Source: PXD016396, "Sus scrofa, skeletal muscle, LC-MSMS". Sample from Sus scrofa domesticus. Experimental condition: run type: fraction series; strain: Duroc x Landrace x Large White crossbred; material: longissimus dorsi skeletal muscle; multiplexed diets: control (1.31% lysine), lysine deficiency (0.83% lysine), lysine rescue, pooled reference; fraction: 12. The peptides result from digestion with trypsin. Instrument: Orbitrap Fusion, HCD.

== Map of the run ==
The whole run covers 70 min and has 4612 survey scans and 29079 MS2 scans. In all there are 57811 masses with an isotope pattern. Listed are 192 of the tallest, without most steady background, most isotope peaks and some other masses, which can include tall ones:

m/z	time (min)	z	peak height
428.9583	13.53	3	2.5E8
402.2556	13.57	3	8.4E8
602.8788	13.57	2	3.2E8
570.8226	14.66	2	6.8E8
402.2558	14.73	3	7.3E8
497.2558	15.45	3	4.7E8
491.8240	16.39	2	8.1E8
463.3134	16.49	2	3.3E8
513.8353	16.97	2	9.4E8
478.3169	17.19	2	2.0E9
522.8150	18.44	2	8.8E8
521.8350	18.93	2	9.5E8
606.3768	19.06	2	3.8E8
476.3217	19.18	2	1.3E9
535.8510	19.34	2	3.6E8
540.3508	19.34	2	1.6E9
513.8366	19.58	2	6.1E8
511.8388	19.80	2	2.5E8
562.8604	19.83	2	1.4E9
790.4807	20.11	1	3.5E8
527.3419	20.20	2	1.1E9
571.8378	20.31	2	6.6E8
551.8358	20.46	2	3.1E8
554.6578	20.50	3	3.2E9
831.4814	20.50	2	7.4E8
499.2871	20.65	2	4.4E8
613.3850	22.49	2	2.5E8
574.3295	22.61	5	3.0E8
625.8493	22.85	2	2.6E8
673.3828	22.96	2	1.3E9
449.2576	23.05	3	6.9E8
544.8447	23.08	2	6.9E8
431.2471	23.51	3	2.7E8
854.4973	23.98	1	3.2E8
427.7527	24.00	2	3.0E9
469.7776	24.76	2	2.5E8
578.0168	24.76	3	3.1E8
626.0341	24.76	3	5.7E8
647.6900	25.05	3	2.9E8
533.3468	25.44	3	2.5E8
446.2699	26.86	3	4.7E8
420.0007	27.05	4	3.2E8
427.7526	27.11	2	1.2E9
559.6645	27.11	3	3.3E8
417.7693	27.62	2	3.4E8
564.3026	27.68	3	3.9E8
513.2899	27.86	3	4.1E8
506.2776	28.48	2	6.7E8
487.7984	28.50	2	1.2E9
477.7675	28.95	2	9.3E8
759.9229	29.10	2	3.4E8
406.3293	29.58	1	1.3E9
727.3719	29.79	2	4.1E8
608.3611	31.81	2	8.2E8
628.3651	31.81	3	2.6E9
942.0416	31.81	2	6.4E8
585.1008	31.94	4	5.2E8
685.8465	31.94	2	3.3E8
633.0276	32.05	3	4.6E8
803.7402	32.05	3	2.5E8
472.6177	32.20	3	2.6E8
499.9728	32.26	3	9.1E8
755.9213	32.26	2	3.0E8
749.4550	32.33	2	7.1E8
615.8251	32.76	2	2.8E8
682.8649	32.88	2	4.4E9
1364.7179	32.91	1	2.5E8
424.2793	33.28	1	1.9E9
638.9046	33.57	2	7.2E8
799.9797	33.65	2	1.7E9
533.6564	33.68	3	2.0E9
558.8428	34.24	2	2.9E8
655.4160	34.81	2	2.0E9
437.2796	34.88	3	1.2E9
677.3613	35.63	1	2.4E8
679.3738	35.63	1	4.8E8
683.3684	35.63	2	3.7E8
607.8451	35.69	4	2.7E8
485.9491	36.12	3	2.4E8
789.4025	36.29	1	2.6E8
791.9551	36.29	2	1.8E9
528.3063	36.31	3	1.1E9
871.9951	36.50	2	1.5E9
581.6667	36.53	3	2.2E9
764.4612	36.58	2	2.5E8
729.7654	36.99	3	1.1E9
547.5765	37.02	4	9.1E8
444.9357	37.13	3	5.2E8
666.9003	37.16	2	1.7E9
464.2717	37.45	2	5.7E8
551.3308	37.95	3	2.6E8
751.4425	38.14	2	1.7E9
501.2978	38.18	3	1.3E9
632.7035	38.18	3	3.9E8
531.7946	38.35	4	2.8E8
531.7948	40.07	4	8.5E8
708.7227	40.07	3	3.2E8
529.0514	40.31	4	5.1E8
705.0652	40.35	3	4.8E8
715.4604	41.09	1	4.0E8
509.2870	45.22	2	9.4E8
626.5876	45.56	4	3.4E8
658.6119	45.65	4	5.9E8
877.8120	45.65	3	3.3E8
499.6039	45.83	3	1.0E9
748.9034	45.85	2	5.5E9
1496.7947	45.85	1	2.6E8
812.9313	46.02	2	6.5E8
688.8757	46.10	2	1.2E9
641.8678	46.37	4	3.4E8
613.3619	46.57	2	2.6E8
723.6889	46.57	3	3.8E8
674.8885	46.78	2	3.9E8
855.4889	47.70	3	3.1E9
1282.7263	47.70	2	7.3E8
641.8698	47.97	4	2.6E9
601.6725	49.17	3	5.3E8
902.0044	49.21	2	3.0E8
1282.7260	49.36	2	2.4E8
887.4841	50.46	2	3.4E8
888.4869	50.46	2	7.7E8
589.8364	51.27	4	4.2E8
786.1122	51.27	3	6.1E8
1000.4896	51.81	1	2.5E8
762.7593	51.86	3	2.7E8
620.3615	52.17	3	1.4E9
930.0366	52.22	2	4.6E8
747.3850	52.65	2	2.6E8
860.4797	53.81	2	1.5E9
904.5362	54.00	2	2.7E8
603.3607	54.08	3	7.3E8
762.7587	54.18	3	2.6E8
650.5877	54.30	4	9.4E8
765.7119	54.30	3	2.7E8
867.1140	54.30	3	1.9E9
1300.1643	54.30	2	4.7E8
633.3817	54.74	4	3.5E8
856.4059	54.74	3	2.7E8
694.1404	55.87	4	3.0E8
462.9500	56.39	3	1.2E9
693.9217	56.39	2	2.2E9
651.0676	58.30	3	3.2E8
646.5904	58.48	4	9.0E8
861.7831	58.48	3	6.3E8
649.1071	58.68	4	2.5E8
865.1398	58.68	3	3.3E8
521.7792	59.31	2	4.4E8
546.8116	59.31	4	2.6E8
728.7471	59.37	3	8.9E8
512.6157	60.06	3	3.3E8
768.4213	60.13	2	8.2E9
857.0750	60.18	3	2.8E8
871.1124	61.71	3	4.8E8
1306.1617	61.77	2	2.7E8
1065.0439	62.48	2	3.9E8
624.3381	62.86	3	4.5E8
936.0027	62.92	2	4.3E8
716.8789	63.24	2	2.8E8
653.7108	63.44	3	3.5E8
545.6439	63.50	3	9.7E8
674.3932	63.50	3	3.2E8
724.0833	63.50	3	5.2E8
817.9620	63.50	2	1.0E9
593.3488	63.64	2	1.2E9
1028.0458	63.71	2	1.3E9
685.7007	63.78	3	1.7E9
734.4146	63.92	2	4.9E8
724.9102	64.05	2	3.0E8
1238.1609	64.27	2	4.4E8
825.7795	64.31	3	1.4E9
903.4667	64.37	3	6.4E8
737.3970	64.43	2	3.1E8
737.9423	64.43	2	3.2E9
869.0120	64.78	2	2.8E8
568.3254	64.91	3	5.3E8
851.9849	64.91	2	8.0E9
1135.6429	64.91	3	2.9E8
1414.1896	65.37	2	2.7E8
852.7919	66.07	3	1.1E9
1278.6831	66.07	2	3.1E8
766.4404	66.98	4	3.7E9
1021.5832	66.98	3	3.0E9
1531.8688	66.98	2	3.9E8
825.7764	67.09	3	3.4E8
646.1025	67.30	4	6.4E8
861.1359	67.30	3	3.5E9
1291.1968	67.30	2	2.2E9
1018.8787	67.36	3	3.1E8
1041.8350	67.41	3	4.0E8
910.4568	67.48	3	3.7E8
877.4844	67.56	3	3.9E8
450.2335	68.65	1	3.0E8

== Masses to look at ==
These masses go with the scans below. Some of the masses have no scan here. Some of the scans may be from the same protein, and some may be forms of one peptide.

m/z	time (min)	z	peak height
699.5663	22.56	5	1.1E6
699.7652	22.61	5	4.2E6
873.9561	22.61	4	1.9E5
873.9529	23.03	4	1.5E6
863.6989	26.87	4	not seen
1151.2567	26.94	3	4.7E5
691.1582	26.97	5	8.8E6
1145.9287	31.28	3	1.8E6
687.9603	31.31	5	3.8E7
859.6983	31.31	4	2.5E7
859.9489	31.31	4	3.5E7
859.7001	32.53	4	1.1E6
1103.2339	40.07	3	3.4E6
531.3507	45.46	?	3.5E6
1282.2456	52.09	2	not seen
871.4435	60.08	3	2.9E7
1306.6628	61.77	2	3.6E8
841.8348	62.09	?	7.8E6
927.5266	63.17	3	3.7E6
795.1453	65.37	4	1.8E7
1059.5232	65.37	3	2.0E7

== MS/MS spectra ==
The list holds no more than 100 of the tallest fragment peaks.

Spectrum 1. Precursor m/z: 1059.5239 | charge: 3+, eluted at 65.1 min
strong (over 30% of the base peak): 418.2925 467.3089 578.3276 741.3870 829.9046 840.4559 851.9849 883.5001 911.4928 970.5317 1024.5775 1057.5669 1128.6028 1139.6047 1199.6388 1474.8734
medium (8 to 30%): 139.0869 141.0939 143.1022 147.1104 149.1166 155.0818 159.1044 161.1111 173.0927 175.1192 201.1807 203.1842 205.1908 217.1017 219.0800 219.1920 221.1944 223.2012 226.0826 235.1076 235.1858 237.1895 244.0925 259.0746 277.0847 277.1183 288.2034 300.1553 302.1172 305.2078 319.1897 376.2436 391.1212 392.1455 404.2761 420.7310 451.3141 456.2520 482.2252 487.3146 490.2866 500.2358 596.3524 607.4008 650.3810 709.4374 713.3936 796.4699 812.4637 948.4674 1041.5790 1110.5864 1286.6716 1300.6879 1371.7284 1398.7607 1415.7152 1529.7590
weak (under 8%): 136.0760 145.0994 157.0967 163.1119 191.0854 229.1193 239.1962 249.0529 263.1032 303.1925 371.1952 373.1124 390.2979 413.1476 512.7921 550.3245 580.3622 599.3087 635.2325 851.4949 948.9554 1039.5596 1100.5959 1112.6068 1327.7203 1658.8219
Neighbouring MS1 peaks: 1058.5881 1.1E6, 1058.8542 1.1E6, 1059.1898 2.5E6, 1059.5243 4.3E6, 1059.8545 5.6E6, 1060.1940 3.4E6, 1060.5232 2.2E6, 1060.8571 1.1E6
Ion assignments:
  136.0760 Imm-Y
  300.1553 int ALD
  390.2979 a1
  392.1455 int DFE
  418.2925 b1
  451.3141 y1
  550.3245 a2
  578.3276 b2
  580.3622 y2
  713.3936 a3
  741.3870 b3
  812.4637 a4
  840.4559 b4
  883.5001 a5
  911.4928 b5
  1024.5775 b6
  1139.6047 b7
  1286.6716 b8
  1415.7152 b9
  1529.7590 b10
Peptide matches:
1. [iTRAQ8plex]-LC[Carbamidomethyl]YVALDFENEMSM[Oxidation]AAASSSVEK[iTRAQ8plex] (uncertain)
2. [iTRAQ8plex]-LC[Carbamidomethyl]YVALDFENEM[Oxidation]SMAAASSSVEK[iTRAQ8plex] (outside chance)
From: a variant or close relative of Actin, alpha skeletal muscle (ACTA1, P68137)

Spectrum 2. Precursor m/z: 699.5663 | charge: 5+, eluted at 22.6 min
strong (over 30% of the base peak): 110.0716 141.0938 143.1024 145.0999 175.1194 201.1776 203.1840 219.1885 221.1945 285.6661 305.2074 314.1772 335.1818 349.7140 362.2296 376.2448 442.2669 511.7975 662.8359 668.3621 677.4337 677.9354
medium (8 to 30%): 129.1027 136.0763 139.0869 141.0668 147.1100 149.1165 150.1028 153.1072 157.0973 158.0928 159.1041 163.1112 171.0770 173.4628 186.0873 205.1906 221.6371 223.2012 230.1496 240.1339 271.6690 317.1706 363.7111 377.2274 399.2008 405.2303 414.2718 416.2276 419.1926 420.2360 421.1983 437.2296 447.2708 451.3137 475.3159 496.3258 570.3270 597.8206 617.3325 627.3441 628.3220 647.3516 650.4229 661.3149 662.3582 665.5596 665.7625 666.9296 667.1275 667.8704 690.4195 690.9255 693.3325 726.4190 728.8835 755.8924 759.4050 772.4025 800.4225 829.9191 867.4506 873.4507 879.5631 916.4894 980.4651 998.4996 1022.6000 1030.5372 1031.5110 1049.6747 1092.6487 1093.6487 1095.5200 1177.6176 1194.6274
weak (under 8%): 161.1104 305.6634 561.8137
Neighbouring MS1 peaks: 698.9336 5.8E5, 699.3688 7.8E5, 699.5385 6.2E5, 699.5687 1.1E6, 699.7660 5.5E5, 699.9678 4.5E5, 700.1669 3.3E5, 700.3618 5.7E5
Ion assignments:
  110.0716 Imm-H
  136.0763 Imm-Y
  158.0928 y1-NH3
  175.1194 y1
  221.6371 b1++
  285.6661 b2++
  305.6634 b3-NH3++
  314.1772 b3++
  363.7111 b4++
  414.2718 a1
  442.2669 b1
  447.2708 y5++
  511.7975 y6++
  570.3270 b2
  597.8206 y8++
  627.3441 b3
  647.3516 y9++
  677.4337 y3-NH3
  726.4190 b4
  728.8835 y10++
  1022.6000 y6
  1177.6176 y8-NH3
  1194.6274 y8
Peptide matches:
1. [iTRAQ8plex]-HQGVMVGMGQK[iTRAQ8plex]DC[Carbamidomethyl]YVGDEAQSK[iTRAQ8plex]R at M+1 (favoured)
From: a variant or close relative of Actin, alpha skeletal muscle (ACTA1, P68137), if the peptide is right

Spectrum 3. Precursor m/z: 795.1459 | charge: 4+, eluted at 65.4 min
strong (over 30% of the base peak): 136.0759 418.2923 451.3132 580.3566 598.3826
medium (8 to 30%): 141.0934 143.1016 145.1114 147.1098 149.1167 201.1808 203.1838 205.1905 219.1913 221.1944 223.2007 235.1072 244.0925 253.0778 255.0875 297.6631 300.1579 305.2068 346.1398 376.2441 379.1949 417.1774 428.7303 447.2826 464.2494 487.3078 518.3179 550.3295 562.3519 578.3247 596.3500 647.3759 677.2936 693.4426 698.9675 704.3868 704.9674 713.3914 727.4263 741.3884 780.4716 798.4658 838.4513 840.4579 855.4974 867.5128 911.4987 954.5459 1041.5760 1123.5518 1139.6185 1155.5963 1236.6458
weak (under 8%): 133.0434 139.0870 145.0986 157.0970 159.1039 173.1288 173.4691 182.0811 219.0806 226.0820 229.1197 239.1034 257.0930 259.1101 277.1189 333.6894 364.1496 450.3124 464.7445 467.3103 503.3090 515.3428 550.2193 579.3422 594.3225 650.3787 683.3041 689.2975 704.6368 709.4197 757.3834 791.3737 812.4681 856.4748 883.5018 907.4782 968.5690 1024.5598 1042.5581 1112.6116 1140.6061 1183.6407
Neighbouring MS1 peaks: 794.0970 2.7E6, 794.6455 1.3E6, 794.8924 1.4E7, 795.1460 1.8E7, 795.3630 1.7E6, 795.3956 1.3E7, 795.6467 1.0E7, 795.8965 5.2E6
Ion assignments:
  133.0434 Imm-C(cam)
  136.0759 Imm-Y
  418.2923 b1
  451.3132 y1
  550.3295 a2
  562.3519 y2-H2O
  578.3247 b2
  580.3566 y2
  713.3914 a3
  741.3884 b3
  840.4579 b4
  883.5018 a5
  911.4987 b5
  1024.5598 b6
  1139.6185 b7
Peptide matches:
1. [iTRAQ8plex]-LC[Carbamidomethyl]YVALDFENEMSM[Oxidation]AAASSSVEK[iTRAQ8plex] at M+1 (uncertain)
2. [iTRAQ8plex]-LC[Carbamidomethyl]YVALDFENEM[Oxidation]SMAAASSSVEK[iTRAQ8plex] at M+1 (uncertain)
From: a variant or close relative of Actin, alpha skeletal muscle (ACTA1, P68137), if the peptide is right

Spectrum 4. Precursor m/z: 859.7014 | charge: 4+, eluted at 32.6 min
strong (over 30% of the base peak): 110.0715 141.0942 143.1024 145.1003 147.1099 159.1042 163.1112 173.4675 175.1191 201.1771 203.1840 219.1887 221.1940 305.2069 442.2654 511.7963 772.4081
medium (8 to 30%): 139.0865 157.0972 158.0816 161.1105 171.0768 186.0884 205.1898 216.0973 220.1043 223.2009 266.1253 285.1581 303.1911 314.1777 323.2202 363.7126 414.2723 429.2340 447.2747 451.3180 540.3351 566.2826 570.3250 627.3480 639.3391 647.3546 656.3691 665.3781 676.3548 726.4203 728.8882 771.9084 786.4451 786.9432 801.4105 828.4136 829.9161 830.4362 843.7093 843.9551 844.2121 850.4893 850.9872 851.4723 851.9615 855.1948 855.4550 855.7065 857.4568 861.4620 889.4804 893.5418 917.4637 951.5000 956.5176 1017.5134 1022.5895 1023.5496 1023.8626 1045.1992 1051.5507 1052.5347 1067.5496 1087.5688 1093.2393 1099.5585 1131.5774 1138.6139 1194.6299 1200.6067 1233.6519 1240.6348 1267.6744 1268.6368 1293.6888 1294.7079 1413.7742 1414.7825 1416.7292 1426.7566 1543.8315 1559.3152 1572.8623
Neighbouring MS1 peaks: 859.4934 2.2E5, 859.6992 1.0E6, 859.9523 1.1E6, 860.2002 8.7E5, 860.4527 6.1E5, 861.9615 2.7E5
Ion assignments:
  110.0715 Imm-H
  175.1191 y1
  314.1777 b3++
  363.7126 b4++
  414.2723 a1
  429.2340 b5++
  442.2654 b1
  447.2747 y5++
  511.7963 y6++
  570.3250 b2
  627.3480 b3
  647.3546 y9++
  726.4203 b4
  728.8882 y10++
  772.4081 y11++
  829.9161 y12++
  855.1948 precursor-H2O++++
  855.4550 precursor-NH3++++
  855.7065 precursor-NH3++++ M+1
  857.4568 b5
  889.4804 b11++
  893.5418 y5
  956.5176 b6
  1022.5895 y6
  1138.6139 y15++
  1194.6299 y8
  1240.6348 y17++
  1293.6888 y9
Peptide matches:
1. [iTRAQ8plex]-HQGVMVGM[Oxidation]GQK[iTRAQ8plex]DSYVGDEAQSK[iTRAQ8plex]R (secure)
From: Actin, alpha skeletal muscle (ACTA1, P68137) (or a close relative)

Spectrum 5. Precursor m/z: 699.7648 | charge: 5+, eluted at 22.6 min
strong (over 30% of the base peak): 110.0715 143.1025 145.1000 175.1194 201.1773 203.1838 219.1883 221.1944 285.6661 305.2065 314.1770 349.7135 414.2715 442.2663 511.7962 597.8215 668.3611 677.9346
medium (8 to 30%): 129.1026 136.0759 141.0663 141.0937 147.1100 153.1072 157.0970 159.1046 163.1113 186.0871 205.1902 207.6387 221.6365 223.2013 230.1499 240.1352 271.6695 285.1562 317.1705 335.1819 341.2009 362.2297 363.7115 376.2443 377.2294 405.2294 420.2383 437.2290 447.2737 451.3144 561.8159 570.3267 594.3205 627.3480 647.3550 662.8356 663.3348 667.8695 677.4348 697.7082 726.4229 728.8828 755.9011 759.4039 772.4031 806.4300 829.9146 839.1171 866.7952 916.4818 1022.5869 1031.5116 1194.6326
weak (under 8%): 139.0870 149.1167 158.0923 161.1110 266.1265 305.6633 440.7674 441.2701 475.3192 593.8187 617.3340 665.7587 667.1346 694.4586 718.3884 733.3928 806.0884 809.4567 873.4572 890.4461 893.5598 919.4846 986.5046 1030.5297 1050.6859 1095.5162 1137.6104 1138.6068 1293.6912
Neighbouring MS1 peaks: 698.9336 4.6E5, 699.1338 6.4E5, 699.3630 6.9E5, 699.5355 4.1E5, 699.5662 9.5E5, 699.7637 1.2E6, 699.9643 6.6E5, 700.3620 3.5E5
Ion assignments:
  110.0715 Imm-H
  136.0759 Imm-Y
  158.0923 y1-NH3
  175.1194 y1
  221.6365 b1++
  285.1562 int QGV
  285.6661 b2++
  305.6633 b3-NH3++
  314.1770 b3++
  363.7115 b4++
  414.2715 a1
  442.2663 b1
  447.2737 y5++
  511.7962 y6++
  570.3267 b2
  597.8215 y8++
  627.3480 b3
  647.3550 y9++
  694.4586 y3
  726.4229 b4
  728.8828 y10++
  1022.5869 y6
  1137.6104 y7
  1138.6068 y7 M+1
  1194.6326 y8
  1293.6912 y9
Peptide matches:
1. [iTRAQ8plex]-HQGVMVGMGQK[iTRAQ8plex]DC[Carbamidomethyl]YVGDEAQSK[iTRAQ8plex]R at M+2 (secure)
From: a variant or close relative of Actin, alpha skeletal muscle (ACTA1, P68137)

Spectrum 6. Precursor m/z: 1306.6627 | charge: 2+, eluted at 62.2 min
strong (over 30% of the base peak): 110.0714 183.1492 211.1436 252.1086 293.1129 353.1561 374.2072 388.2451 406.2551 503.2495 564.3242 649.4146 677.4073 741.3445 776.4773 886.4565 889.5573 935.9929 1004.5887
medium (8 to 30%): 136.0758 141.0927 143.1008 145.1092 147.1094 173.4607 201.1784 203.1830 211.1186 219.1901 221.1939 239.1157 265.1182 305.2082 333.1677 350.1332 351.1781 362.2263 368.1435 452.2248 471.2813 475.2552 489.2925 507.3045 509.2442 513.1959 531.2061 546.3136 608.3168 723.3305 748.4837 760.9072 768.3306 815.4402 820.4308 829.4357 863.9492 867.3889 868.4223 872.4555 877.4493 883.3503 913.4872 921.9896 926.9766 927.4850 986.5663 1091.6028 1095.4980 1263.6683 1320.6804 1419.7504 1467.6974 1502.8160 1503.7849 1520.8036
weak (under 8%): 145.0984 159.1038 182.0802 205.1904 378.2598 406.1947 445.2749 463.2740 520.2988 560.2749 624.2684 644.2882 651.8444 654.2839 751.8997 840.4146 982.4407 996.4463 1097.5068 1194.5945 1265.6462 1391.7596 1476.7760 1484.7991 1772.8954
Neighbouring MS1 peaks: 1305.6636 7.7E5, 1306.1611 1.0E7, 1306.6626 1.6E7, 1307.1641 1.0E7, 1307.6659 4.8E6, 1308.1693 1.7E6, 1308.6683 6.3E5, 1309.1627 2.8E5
Ion assignments:
  110.0714 Imm-H
  136.0758 Imm-Y
  182.0802 y1
  305.2082 tag ion
  350.1332 y3-H2O
  368.1435 y3
  374.2072 int PIY
  378.2598 a1
  406.1947 int IYE
  406.2551 b1
  489.2925 b2-H2O
  503.2495 int PIYE
  507.3045 b2
  513.1959 y4-H2O
  531.2061 y4
  546.3136 b3-H2O
  564.3242 b3
  644.2882 y5
  649.4146 a4
  677.4073 b4
  723.3305 y6-H2O
  741.3445 y6
  748.4837 a5
  776.4773 b5
  840.4146 y7
  889.5573 b6
  927.4850 b16-H2O++
  986.5663 b7-H2O
  1004.5887 b7
Peptide matches:
1. [iTRAQ8plex]-TTGIVLDTGDGVTHTVPIYEGY (secure)
From: a variant or close relative of Actin, alpha skeletal muscle (ACTA1, P68137)

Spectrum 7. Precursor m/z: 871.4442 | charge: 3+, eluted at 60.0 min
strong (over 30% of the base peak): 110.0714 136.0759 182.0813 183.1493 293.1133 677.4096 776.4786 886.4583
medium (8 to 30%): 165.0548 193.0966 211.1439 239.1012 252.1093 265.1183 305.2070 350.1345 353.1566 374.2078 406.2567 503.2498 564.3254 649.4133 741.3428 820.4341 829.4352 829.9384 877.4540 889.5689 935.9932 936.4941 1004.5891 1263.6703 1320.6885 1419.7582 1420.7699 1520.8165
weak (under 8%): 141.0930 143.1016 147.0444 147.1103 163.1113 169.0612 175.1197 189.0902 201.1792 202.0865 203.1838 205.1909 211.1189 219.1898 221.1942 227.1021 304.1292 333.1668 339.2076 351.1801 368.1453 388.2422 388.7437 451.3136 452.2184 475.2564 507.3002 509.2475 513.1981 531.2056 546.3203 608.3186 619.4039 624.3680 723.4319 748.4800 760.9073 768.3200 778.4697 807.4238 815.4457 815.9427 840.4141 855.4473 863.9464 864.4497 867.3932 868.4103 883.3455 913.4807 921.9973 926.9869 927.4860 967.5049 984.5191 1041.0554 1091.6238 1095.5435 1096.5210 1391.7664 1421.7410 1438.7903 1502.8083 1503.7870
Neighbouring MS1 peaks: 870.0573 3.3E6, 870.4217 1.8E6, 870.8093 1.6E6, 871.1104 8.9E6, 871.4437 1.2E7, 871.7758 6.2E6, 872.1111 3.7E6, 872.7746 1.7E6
Same neutral mass as scan 6, in a different charge state, but 2 min earlier. The peaks in common include that scan's b5, b6, b7, y1, y3, y4, y6 and y7.
Ion assignments:
  110.0714 Imm-H
  136.0759 Imm-Y
  182.0813 y1
  183.1493 int PI-CO
  211.1439 int PI
  239.1012 y2
  265.1183 int YE-CO
  293.1133 int YE
  350.1345 y3-H2O
  368.1453 y3
  374.2078 int PIY
  406.2567 b1
  503.2498 int PIYE
  507.3002 b2
  513.1981 y4-H2O
  531.2056 y4
  546.3203 b3-H2O
  564.3254 b3
  649.4133 a4
  677.4096 b4
  741.3428 y6
  748.4800 a5
  776.4786 b5
  840.4141 y7
  889.5689 b6
  927.4860 b16-H2O++
  936.4941 b16++
  1004.5891 b7
Peptide matches:
1. [iTRAQ8plex]-TTGIVLDTGDGVTHTVPIYEGY (secure)
From: a variant or close relative of Actin, alpha skeletal muscle (ACTA1, P68137)

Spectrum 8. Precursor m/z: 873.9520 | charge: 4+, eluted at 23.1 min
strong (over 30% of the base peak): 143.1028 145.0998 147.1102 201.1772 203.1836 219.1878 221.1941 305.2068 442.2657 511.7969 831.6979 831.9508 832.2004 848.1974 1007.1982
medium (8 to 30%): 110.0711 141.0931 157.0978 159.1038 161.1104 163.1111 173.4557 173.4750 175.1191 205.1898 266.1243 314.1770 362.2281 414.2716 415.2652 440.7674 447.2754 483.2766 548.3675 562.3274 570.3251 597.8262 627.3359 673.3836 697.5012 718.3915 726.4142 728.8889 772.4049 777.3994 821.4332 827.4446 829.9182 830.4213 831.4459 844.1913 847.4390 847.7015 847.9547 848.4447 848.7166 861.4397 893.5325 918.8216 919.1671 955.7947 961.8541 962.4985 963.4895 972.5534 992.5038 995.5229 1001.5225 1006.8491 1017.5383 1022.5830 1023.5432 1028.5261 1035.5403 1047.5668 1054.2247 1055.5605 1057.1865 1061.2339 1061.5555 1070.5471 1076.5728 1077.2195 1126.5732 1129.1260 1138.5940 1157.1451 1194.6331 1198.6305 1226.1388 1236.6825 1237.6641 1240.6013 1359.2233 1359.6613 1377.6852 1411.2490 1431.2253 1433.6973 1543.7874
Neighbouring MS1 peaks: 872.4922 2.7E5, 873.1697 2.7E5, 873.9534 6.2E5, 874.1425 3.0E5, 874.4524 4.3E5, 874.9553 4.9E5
Ion assignments:
  110.0711 Imm-H
  175.1191 y1
  314.1770 b3++
  414.2716 a1
  442.2657 b1
  447.2754 y5++
  511.7969 y6++
  570.3251 b2
  597.8262 y8++
  627.3359 b3
  726.4142 b4
  728.8889 y10++
  893.5325 y5
  995.5229 b7-H2O
  1022.5830 y6
  1126.5732 b8-H2O
  1194.6331 y8
  1240.6013 y16++
  1433.6973 y20++
Peptide matches:
1. [iTRAQ8plex]-HQGVMVGMGQK[iTRAQ8plex]DC[Carbamidomethyl]YVGDEAQSK[iTRAQ8plex]R (probable)
From: a variant or close relative of Actin, alpha skeletal muscle (ACTA1, P68137)

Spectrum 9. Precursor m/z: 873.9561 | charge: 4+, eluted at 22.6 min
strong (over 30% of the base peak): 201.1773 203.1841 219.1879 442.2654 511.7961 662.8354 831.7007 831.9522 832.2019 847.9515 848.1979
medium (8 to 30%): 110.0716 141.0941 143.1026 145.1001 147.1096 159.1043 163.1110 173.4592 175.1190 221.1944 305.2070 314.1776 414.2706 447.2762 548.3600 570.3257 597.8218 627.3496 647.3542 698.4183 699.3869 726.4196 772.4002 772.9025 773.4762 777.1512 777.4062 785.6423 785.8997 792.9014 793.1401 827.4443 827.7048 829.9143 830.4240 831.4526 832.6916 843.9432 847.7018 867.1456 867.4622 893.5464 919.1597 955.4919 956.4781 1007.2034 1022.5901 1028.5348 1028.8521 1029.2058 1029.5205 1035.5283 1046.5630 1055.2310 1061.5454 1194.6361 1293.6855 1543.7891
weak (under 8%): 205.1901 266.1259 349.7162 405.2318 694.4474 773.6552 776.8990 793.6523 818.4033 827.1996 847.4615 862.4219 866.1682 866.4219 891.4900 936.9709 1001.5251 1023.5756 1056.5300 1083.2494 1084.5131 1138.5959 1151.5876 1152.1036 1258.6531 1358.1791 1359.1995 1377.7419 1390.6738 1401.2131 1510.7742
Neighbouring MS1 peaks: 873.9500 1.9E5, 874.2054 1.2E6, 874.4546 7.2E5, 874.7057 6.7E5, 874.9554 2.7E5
Same precursor as scan 8 and at about the same time. Recurring here: that scan's b4, y1, y5, y5++, y6, y6++, y8 and y8++.
Ion assignments:
  110.0716 Imm-H
  175.1190 y1
  314.1776 b3++
  414.2706 a1
  442.2654 b1
  447.2762 y5++
  511.7961 y6++
  570.3257 b2
  597.8218 y8++
  627.3496 b3
  647.3542 y9++
  694.4474 y3
  698.4183 a4
  726.4196 b4
  866.4219 y12++
  893.5464 y5
  1022.5901 y6
  1194.6361 y8
  1293.6855 y9
Peptide matches:
1. [iTRAQ8plex]-HQGVMVGMGQK[iTRAQ8plex]DC[Carbamidomethyl]YVGDEAQSK[iTRAQ8plex]R (secure)
From: a variant or close relative of Actin, alpha skeletal muscle (ACTA1, P68137)

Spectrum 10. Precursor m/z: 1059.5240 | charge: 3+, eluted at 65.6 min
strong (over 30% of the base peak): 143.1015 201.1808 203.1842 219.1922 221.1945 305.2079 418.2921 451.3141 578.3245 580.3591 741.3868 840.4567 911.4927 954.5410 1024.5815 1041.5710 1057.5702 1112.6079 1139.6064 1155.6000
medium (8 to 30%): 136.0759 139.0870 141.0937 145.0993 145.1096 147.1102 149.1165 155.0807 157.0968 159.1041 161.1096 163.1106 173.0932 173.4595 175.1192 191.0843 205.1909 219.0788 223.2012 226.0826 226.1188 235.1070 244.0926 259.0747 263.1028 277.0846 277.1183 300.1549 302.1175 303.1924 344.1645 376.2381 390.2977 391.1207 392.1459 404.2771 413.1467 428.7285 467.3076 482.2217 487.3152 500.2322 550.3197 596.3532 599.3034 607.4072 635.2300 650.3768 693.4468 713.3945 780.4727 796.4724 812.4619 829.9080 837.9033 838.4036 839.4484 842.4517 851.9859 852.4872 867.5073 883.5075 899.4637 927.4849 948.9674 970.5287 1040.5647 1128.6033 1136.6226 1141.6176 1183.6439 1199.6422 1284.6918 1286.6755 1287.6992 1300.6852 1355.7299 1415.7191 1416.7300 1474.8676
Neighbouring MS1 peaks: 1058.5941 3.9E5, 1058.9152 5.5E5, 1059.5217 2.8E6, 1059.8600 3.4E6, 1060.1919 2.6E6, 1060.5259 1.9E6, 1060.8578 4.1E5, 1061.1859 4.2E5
Ion assignments:
  136.0759 Imm-Y
  300.1549 int ALD
  390.2977 a1
  392.1459 int DFE
  418.2921 b1
  451.3141 y1
  578.3245 b2
  580.3591 y2
  713.3945 a3
  741.3868 b3
  812.4619 a4
  840.4567 b4
  911.4927 b5
  1024.5815 b6
  1136.6226 y9-NH3
  1139.6064 b7
  1286.6755 b8
  1300.6852 y10
  1415.7191 b9
  1416.7300 b9 M+1
Peptide matches:
1. [iTRAQ8plex]-LC[Carbamidomethyl]YVALDFENEMSM[Oxidation]AAASSSVEK[iTRAQ8plex] (uncertain)
2. [iTRAQ8plex]-LC[Carbamidomethyl]YVALDFENEM[Oxidation]SMAAASSSVEK[iTRAQ8plex] (outside chance)
From: a variant or close relative of Actin, alpha skeletal muscle (ACTA1, P68137)

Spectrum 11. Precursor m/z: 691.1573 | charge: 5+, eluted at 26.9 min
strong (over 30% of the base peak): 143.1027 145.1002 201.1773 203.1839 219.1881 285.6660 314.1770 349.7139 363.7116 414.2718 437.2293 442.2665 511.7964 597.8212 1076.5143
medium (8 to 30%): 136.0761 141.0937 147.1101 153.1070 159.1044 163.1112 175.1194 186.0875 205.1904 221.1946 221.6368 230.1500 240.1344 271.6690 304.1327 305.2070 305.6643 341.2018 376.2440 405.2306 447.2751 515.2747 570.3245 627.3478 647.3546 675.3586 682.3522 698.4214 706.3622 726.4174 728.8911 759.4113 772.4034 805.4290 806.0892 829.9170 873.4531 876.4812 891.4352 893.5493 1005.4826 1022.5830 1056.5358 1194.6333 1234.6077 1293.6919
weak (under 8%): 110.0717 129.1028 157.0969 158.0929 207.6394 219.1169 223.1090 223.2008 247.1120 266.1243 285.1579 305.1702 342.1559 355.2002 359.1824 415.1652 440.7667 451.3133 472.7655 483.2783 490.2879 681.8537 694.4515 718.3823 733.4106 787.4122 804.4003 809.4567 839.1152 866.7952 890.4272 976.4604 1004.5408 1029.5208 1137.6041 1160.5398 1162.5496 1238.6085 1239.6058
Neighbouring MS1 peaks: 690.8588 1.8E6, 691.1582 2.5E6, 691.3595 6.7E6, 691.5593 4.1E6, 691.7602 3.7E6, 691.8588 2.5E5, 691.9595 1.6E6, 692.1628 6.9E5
Against scan 4, this peptide measures about 15.97 Da heavier. Shared peaks include scan 4's y6, y6++, y8, y9, y9++, y10++, y11++ and y12++. Shifted by that mass, divided by the ion's charge: that scan's b5++ to 437.2293.
Ion assignments:
  110.0717 Imm-H
  129.1028 int GV-CO
  136.0761 Imm-Y
  157.0969 int GV
  158.0929 y1-NH3
  175.1194 y1
  186.0875 int QG
  219.1169 int VM[Oxidation]-CO
  221.6368 b1++
  247.1120 int VM[Oxidation]
  285.6660 b2++
  304.1327 int GVM[Oxidation]
  305.1702 b3-H2O++
  305.6643 b3-NH3++
  314.1770 b3++
  355.2002 b4-NH3++
  363.7116 b4++
  414.2718 a1
  437.2293 b5++
  442.2665 b1
  447.2751 y5++
  511.7964 y6++
  515.2747 b7++
  570.3245 b2
  597.8212 y8++
  627.3478 b3
  647.3546 y9++
  694.4515 y3
  698.4214 a4
  726.4174 b4
  728.8911 y10++
  733.4106 int GQK[iTRAQ8plex]D
  759.4113 y15+++
  772.4034 y11++
  809.4567 b5-CH4SO
  829.9170 y12++
  873.4531 b5
  893.5493 y5
  1022.5830 y6
  1137.6041 y7
  1194.6333 y8
  1293.6919 y9
Peptide matches:
1. [iTRAQ8plex]-HQGVM[Oxidation]VGM[Oxidation]GQK[iTRAQ8plex]DSYVGDEAQSK[iTRAQ8plex]R (secure)
From: Actin, alpha skeletal muscle (ACTA1, P68137) (or a close relative)

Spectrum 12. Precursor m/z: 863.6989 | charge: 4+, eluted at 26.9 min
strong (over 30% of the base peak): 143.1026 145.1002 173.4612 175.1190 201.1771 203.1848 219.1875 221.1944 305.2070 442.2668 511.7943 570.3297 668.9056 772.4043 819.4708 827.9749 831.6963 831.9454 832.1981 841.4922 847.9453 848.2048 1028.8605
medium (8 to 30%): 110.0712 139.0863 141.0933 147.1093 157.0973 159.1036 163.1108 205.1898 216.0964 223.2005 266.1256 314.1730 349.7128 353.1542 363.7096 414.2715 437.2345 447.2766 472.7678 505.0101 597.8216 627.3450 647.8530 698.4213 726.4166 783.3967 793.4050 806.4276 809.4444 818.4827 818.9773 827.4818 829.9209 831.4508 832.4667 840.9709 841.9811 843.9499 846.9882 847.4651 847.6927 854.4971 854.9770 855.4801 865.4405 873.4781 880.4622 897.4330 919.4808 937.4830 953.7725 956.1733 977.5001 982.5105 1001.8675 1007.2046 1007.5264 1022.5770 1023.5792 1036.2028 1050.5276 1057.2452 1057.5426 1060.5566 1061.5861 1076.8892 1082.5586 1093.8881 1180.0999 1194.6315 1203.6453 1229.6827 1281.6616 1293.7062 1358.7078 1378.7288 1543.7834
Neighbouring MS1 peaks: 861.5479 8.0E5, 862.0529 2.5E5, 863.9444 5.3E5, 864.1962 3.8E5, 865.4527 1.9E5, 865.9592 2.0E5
The same neutral mass as scan 11, in a different charge state and at about the same time. The peaks in common include that scan's y5++, y6, y6++, y8, y8++, y9, y11++ and y12++.
Ion assignments:
  110.0712 Imm-H
  175.1190 y1
  363.7096 b4++
  414.2715 a1
  437.2345 b5++
  442.2668 b1
  447.2766 y5++
  511.7943 y6++
  570.3297 b2
  597.8216 y8++
  627.3450 b3
  698.4213 a4
  726.4166 b4
  772.4043 y11++
  829.9209 y12++
  847.6927 precursor-CH4SO++++
  847.9453 precursor-CH4SO++++ M+1
  1022.5770 y6
  1023.5792 y6 M+1
  1194.6315 y8
  1281.6616 y18-NH3++
  1293.7062 y9
  1543.7834 y11
Peptide matches:
1. [iTRAQ8plex]-HQGVM[Oxidation]VGM[Oxidation]GQK[iTRAQ8plex]DSYVGDEAQSK[iTRAQ8plex]R (secure)
From: Actin, alpha skeletal muscle (ACTA1, P68137) (or a close relative)

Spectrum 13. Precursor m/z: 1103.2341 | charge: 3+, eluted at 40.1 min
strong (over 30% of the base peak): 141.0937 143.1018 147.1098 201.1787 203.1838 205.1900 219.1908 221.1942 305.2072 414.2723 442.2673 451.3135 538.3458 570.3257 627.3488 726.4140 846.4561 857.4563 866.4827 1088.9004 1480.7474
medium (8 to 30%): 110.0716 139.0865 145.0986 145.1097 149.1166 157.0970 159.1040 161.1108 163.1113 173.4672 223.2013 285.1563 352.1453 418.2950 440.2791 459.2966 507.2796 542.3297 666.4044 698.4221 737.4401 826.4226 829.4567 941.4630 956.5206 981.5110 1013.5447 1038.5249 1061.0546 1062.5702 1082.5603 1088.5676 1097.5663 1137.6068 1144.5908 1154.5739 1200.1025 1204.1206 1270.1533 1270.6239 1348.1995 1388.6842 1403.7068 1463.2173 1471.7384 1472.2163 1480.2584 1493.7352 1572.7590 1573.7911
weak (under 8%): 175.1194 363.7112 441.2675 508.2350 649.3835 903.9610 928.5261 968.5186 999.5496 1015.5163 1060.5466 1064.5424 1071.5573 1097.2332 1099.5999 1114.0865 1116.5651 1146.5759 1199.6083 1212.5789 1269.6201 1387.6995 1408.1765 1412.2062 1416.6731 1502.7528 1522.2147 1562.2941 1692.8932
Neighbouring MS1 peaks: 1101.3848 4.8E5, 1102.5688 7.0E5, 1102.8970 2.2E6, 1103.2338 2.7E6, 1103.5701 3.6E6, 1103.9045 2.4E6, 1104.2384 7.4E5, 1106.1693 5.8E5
Ion assignments:
  110.0716 Imm-H
  414.2723 a1
  442.2673 b1
  451.3135 y1
  538.3458 y2
  649.3835 y3-NH3
  666.4044 y3
  737.4401 y4
  866.4827 y5
  981.5110 y6
  1038.5249 y7
  1060.5466 y14++
  1061.0546 y14++ M+1
  1097.2332 precursor-H2O+++
  1097.5663 precursor-NH3+++
  1137.6068 y8
  1154.5739 y16++
  1204.1206 y17++
  1387.6995 y10
Peptide matches:
1. [iTRAQ8plex]-HRGVM[Oxidation]VGMGQK[iTRAQ8plex]DSYVGDEAQSK[iTRAQ8plex] (favoured)
2. [iTRAQ8plex]-HRGVMVGM[Oxidation]GQK[iTRAQ8plex]DSYVGDEAQSK[iTRAQ8plex] (outside chance)
From: a variant or close relative of Actin, alpha skeletal muscle (ACTA1, P68137)

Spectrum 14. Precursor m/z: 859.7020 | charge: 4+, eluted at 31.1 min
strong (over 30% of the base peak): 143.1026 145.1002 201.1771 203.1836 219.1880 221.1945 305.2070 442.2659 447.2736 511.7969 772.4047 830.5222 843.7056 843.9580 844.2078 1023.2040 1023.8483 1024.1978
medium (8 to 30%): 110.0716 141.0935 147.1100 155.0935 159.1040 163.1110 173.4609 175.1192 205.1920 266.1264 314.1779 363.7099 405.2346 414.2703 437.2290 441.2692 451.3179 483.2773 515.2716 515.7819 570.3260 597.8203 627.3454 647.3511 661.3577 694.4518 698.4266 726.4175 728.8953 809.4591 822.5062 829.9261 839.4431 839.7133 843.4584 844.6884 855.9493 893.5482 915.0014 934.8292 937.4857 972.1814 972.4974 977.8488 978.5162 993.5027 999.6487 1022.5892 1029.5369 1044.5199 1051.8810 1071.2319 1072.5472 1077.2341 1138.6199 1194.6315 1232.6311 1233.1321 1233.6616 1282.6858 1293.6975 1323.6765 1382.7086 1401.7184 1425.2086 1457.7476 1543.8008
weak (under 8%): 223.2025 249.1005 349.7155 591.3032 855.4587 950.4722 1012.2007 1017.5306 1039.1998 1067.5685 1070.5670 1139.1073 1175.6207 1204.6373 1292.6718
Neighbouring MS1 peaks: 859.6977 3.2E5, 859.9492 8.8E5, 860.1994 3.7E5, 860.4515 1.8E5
The same precursor as scan 4. A modification may sit on another residue here, which would move the fragments between the two sites. The peaks in common include that scan's y6++, y8, y9, y9++, y10++, y11++, y12++ and y15++.
Ion assignments:
  110.0716 Imm-H
  175.1192 y1
  314.1779 b3++
  363.7099 b4++
  414.2703 a1
  437.2290 b5++
  442.2659 b1
  447.2736 y5++
  511.7969 y6++
  515.2716 b7++
  570.3260 b2
  597.8203 y8++
  627.3454 b3
  647.3511 y9++
  694.4518 y3
  698.4266 a4
  726.4175 b4
  728.8953 y10++
  772.4047 y11++
  809.4591 b5-CH4SO
  822.5062 y4
  829.9261 y12++
  855.4587 precursor-NH3++++
  893.5482 y5
  1022.5892 y6
  1029.5369 b7
  1138.6199 y15++
  1194.6315 y8
  1232.6311 y17++
  1233.1321 y17++ M+1
  1293.6975 y9
  1425.2086 y21-NH3++
  1543.8008 y11
Peptide matches:
1. [iTRAQ8plex]-HQGVM[Oxidation]VGMGQK[iTRAQ8plex]DSYVGDEAQSK[iTRAQ8plex]R (secure)
From: Actin, alpha skeletal muscle (ACTA1, P68137) (or a close relative)

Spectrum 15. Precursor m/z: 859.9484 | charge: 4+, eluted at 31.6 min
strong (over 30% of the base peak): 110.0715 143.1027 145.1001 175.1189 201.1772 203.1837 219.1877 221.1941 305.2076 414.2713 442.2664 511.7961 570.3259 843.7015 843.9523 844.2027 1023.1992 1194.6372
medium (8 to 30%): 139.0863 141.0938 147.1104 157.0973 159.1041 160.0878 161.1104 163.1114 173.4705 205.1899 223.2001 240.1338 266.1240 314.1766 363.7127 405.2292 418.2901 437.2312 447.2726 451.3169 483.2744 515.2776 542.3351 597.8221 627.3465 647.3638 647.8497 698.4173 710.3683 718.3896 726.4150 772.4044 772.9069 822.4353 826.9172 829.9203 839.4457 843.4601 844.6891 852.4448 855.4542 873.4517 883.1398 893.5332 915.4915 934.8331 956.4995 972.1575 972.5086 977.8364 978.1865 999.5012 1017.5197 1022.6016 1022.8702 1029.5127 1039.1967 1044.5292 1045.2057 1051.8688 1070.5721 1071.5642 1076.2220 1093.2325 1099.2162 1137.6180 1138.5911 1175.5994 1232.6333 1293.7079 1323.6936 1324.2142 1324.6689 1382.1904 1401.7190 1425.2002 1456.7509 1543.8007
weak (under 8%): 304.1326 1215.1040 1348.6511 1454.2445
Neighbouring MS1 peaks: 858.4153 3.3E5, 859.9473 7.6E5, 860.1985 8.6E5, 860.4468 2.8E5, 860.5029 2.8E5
Ion assignments:
  110.0715 Imm-H
  175.1189 y1
  304.1326 int GVM[Oxidation]
  314.1766 b3++
  363.7127 b4++
  414.2713 a1
  437.2312 b5++
  442.2664 b1
  447.2726 y5++
  511.7961 y6++
  515.2776 b7++
  542.3351 a2
  570.3259 b2
  597.8221 y8++
  627.3465 b3
  647.3638 y9++
  726.4150 b4
  772.4044 y11++
  772.9069 y11++ M+1
  829.9203 y12++
  843.7015 precursor-CH4SO++++
  843.9523 precursor-CH4SO++++ M+1
  844.2027 precursor-CH4SO++++ M+2
  855.4542 precursor-NH3++++
  873.4517 b5
  893.5332 y5
  972.5086 b6
  1022.6016 y6
  1137.6180 y7
  1138.5911 y15++
  1194.6372 y8
  1232.6333 y17++
  1293.7079 y9
  1425.2002 y21-NH3++
  1456.7509 y10
  1543.8007 y11
Peptide matches:
1. [iTRAQ8plex]-HQGVM[Oxidation]VGMGQK[iTRAQ8plex]DSYVGDEAQSK[iTRAQ8plex]R at M+1 (secure)
From: Actin, alpha skeletal muscle (ACTA1, P68137) (or a close relative)

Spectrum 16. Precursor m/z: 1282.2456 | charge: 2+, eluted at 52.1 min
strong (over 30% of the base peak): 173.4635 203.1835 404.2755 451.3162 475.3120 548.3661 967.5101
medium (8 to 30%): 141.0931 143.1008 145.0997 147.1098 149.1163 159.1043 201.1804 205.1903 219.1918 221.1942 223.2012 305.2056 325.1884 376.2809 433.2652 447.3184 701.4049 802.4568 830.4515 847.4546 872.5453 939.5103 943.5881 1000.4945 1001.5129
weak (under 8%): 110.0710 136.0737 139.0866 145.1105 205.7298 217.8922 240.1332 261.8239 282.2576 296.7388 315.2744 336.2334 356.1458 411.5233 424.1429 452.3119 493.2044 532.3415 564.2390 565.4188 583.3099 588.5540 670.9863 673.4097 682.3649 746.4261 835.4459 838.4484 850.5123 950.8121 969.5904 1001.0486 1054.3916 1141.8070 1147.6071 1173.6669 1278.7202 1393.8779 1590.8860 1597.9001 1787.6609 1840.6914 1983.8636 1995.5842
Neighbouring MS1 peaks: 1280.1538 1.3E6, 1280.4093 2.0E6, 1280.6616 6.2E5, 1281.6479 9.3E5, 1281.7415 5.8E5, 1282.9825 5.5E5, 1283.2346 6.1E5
Ion assignments:
  110.0710 Imm-H
  376.2809 a1
  404.2755 b1
  447.3184 a2
  451.3162 y1
  475.3120 b2
  548.3661 y2
  673.4097 a4
  701.4049 b4
  802.4568 a5
  830.4515 b5
  872.5453 y5
  939.5103 a6
  943.5881 y6
  967.5101 b6
  1173.6669 y8
Peptide matches:
1. [iTRAQ8plex]-VAPEEHPVLLTEAPLNPK[iTRAQ8plex] at M+1 (probable)

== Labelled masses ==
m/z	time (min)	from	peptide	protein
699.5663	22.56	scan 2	[iTRAQ8plex]-HQGVMVGMGQK[iTRAQ8plex]DC[Carbamidomethyl]YVGDEAQSK[iTRAQ8plex]R at M+1 (uncertain)	a variant or close relative of ACTA1, if the peptide is right
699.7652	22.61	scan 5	[iTRAQ8plex]-HQGVMVGMGQK[iTRAQ8plex]DC[Carbamidomethyl]YVGDEAQSK[iTRAQ8plex]R at M+2	a variant or close relative of ACTA1
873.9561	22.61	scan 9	[iTRAQ8plex]-HQGVMVGMGQK[iTRAQ8plex]DC[Carbamidomethyl]YVGDEAQSK[iTRAQ8plex]R	a variant or close relative of ACTA1
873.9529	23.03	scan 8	[iTRAQ8plex]-HQGVMVGMGQK[iTRAQ8plex]DC[Carbamidomethyl]YVGDEAQSK[iTRAQ8plex]R	a variant or close relative of ACTA1
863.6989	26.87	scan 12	[iTRAQ8plex]-HQGVM[Oxidation]VGM[Oxidation]GQK[iTRAQ8plex]DSYVGDEAQSK[iTRAQ8plex]R	ACTA1 (or a close relative)
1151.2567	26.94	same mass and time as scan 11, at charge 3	[iTRAQ8plex]-HQGVM[Oxidation]VGM[Oxidation]GQK[iTRAQ8plex]DSYVGDEAQSK[iTRAQ8plex]R	ACTA1 (or a close relative)
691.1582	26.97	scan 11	[iTRAQ8plex]-HQGVM[Oxidation]VGM[Oxidation]GQK[iTRAQ8plex]DSYVGDEAQSK[iTRAQ8plex]R	ACTA1 (or a close relative)
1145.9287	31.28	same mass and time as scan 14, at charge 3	[iTRAQ8plex]-HQGVM[Oxidation]VGMGQK[iTRAQ8plex]DSYVGDEAQSK[iTRAQ8plex]R	ACTA1 (or a close relative)
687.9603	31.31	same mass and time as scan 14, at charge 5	[iTRAQ8plex]-HQGVM[Oxidation]VGMGQK[iTRAQ8plex]DSYVGDEAQSK[iTRAQ8plex]R	ACTA1 (or a close relative)
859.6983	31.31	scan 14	[iTRAQ8plex]-HQGVM[Oxidation]VGMGQK[iTRAQ8plex]DSYVGDEAQSK[iTRAQ8plex]R	ACTA1 (or a close relative)
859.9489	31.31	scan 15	[iTRAQ8plex]-HQGVM[Oxidation]VGMGQK[iTRAQ8plex]DSYVGDEAQSK[iTRAQ8plex]R at M+1	ACTA1 (or a close relative)
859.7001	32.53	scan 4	[iTRAQ8plex]-HQGVMVGM[Oxidation]GQK[iTRAQ8plex]DSYVGDEAQSK[iTRAQ8plex]R	ACTA1 (or a close relative)
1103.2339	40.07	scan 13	[iTRAQ8plex]-HRGVM[Oxidation]VGMGQK[iTRAQ8plex]DSYVGDEAQSK[iTRAQ8plex] (site uncertain)	a variant or close relative of ACTA1
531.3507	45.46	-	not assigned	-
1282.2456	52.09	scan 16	[iTRAQ8plex]-VAPEEHPVLLTEAPLNPK[iTRAQ8plex] at M+1	-
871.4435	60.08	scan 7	[iTRAQ8plex]-TTGIVLDTGDGVTHTVPIYEGY	a variant or close relative of ACTA1
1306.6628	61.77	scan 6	[iTRAQ8plex]-TTGIVLDTGDGVTHTVPIYEGY	a variant or close relative of ACTA1
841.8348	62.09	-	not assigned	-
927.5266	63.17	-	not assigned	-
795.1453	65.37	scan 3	[iTRAQ8plex]-LC[Carbamidomethyl]YVALDFENEMSM[Oxidation]AAASSSVEK[iTRAQ8plex] at M+1 (only a guess)	a variant or close relative of ACTA1, if the peptide is right
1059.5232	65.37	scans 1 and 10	[iTRAQ8plex]-LC[Carbamidomethyl]YVALDFENEMSM[Oxidation]AAASSSVEK[iTRAQ8plex] (site uncertain)	a variant or close relative of ACTA1

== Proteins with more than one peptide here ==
- Scans 1, 4, 5, 6, 7, 8, 9, 10, 11, 12, 13, 14 and 15: 5 peptides of Actin, alpha skeletal muscle (ACTA1, P68137) or of its close relatives. Scans 2 and 3 may belong here too.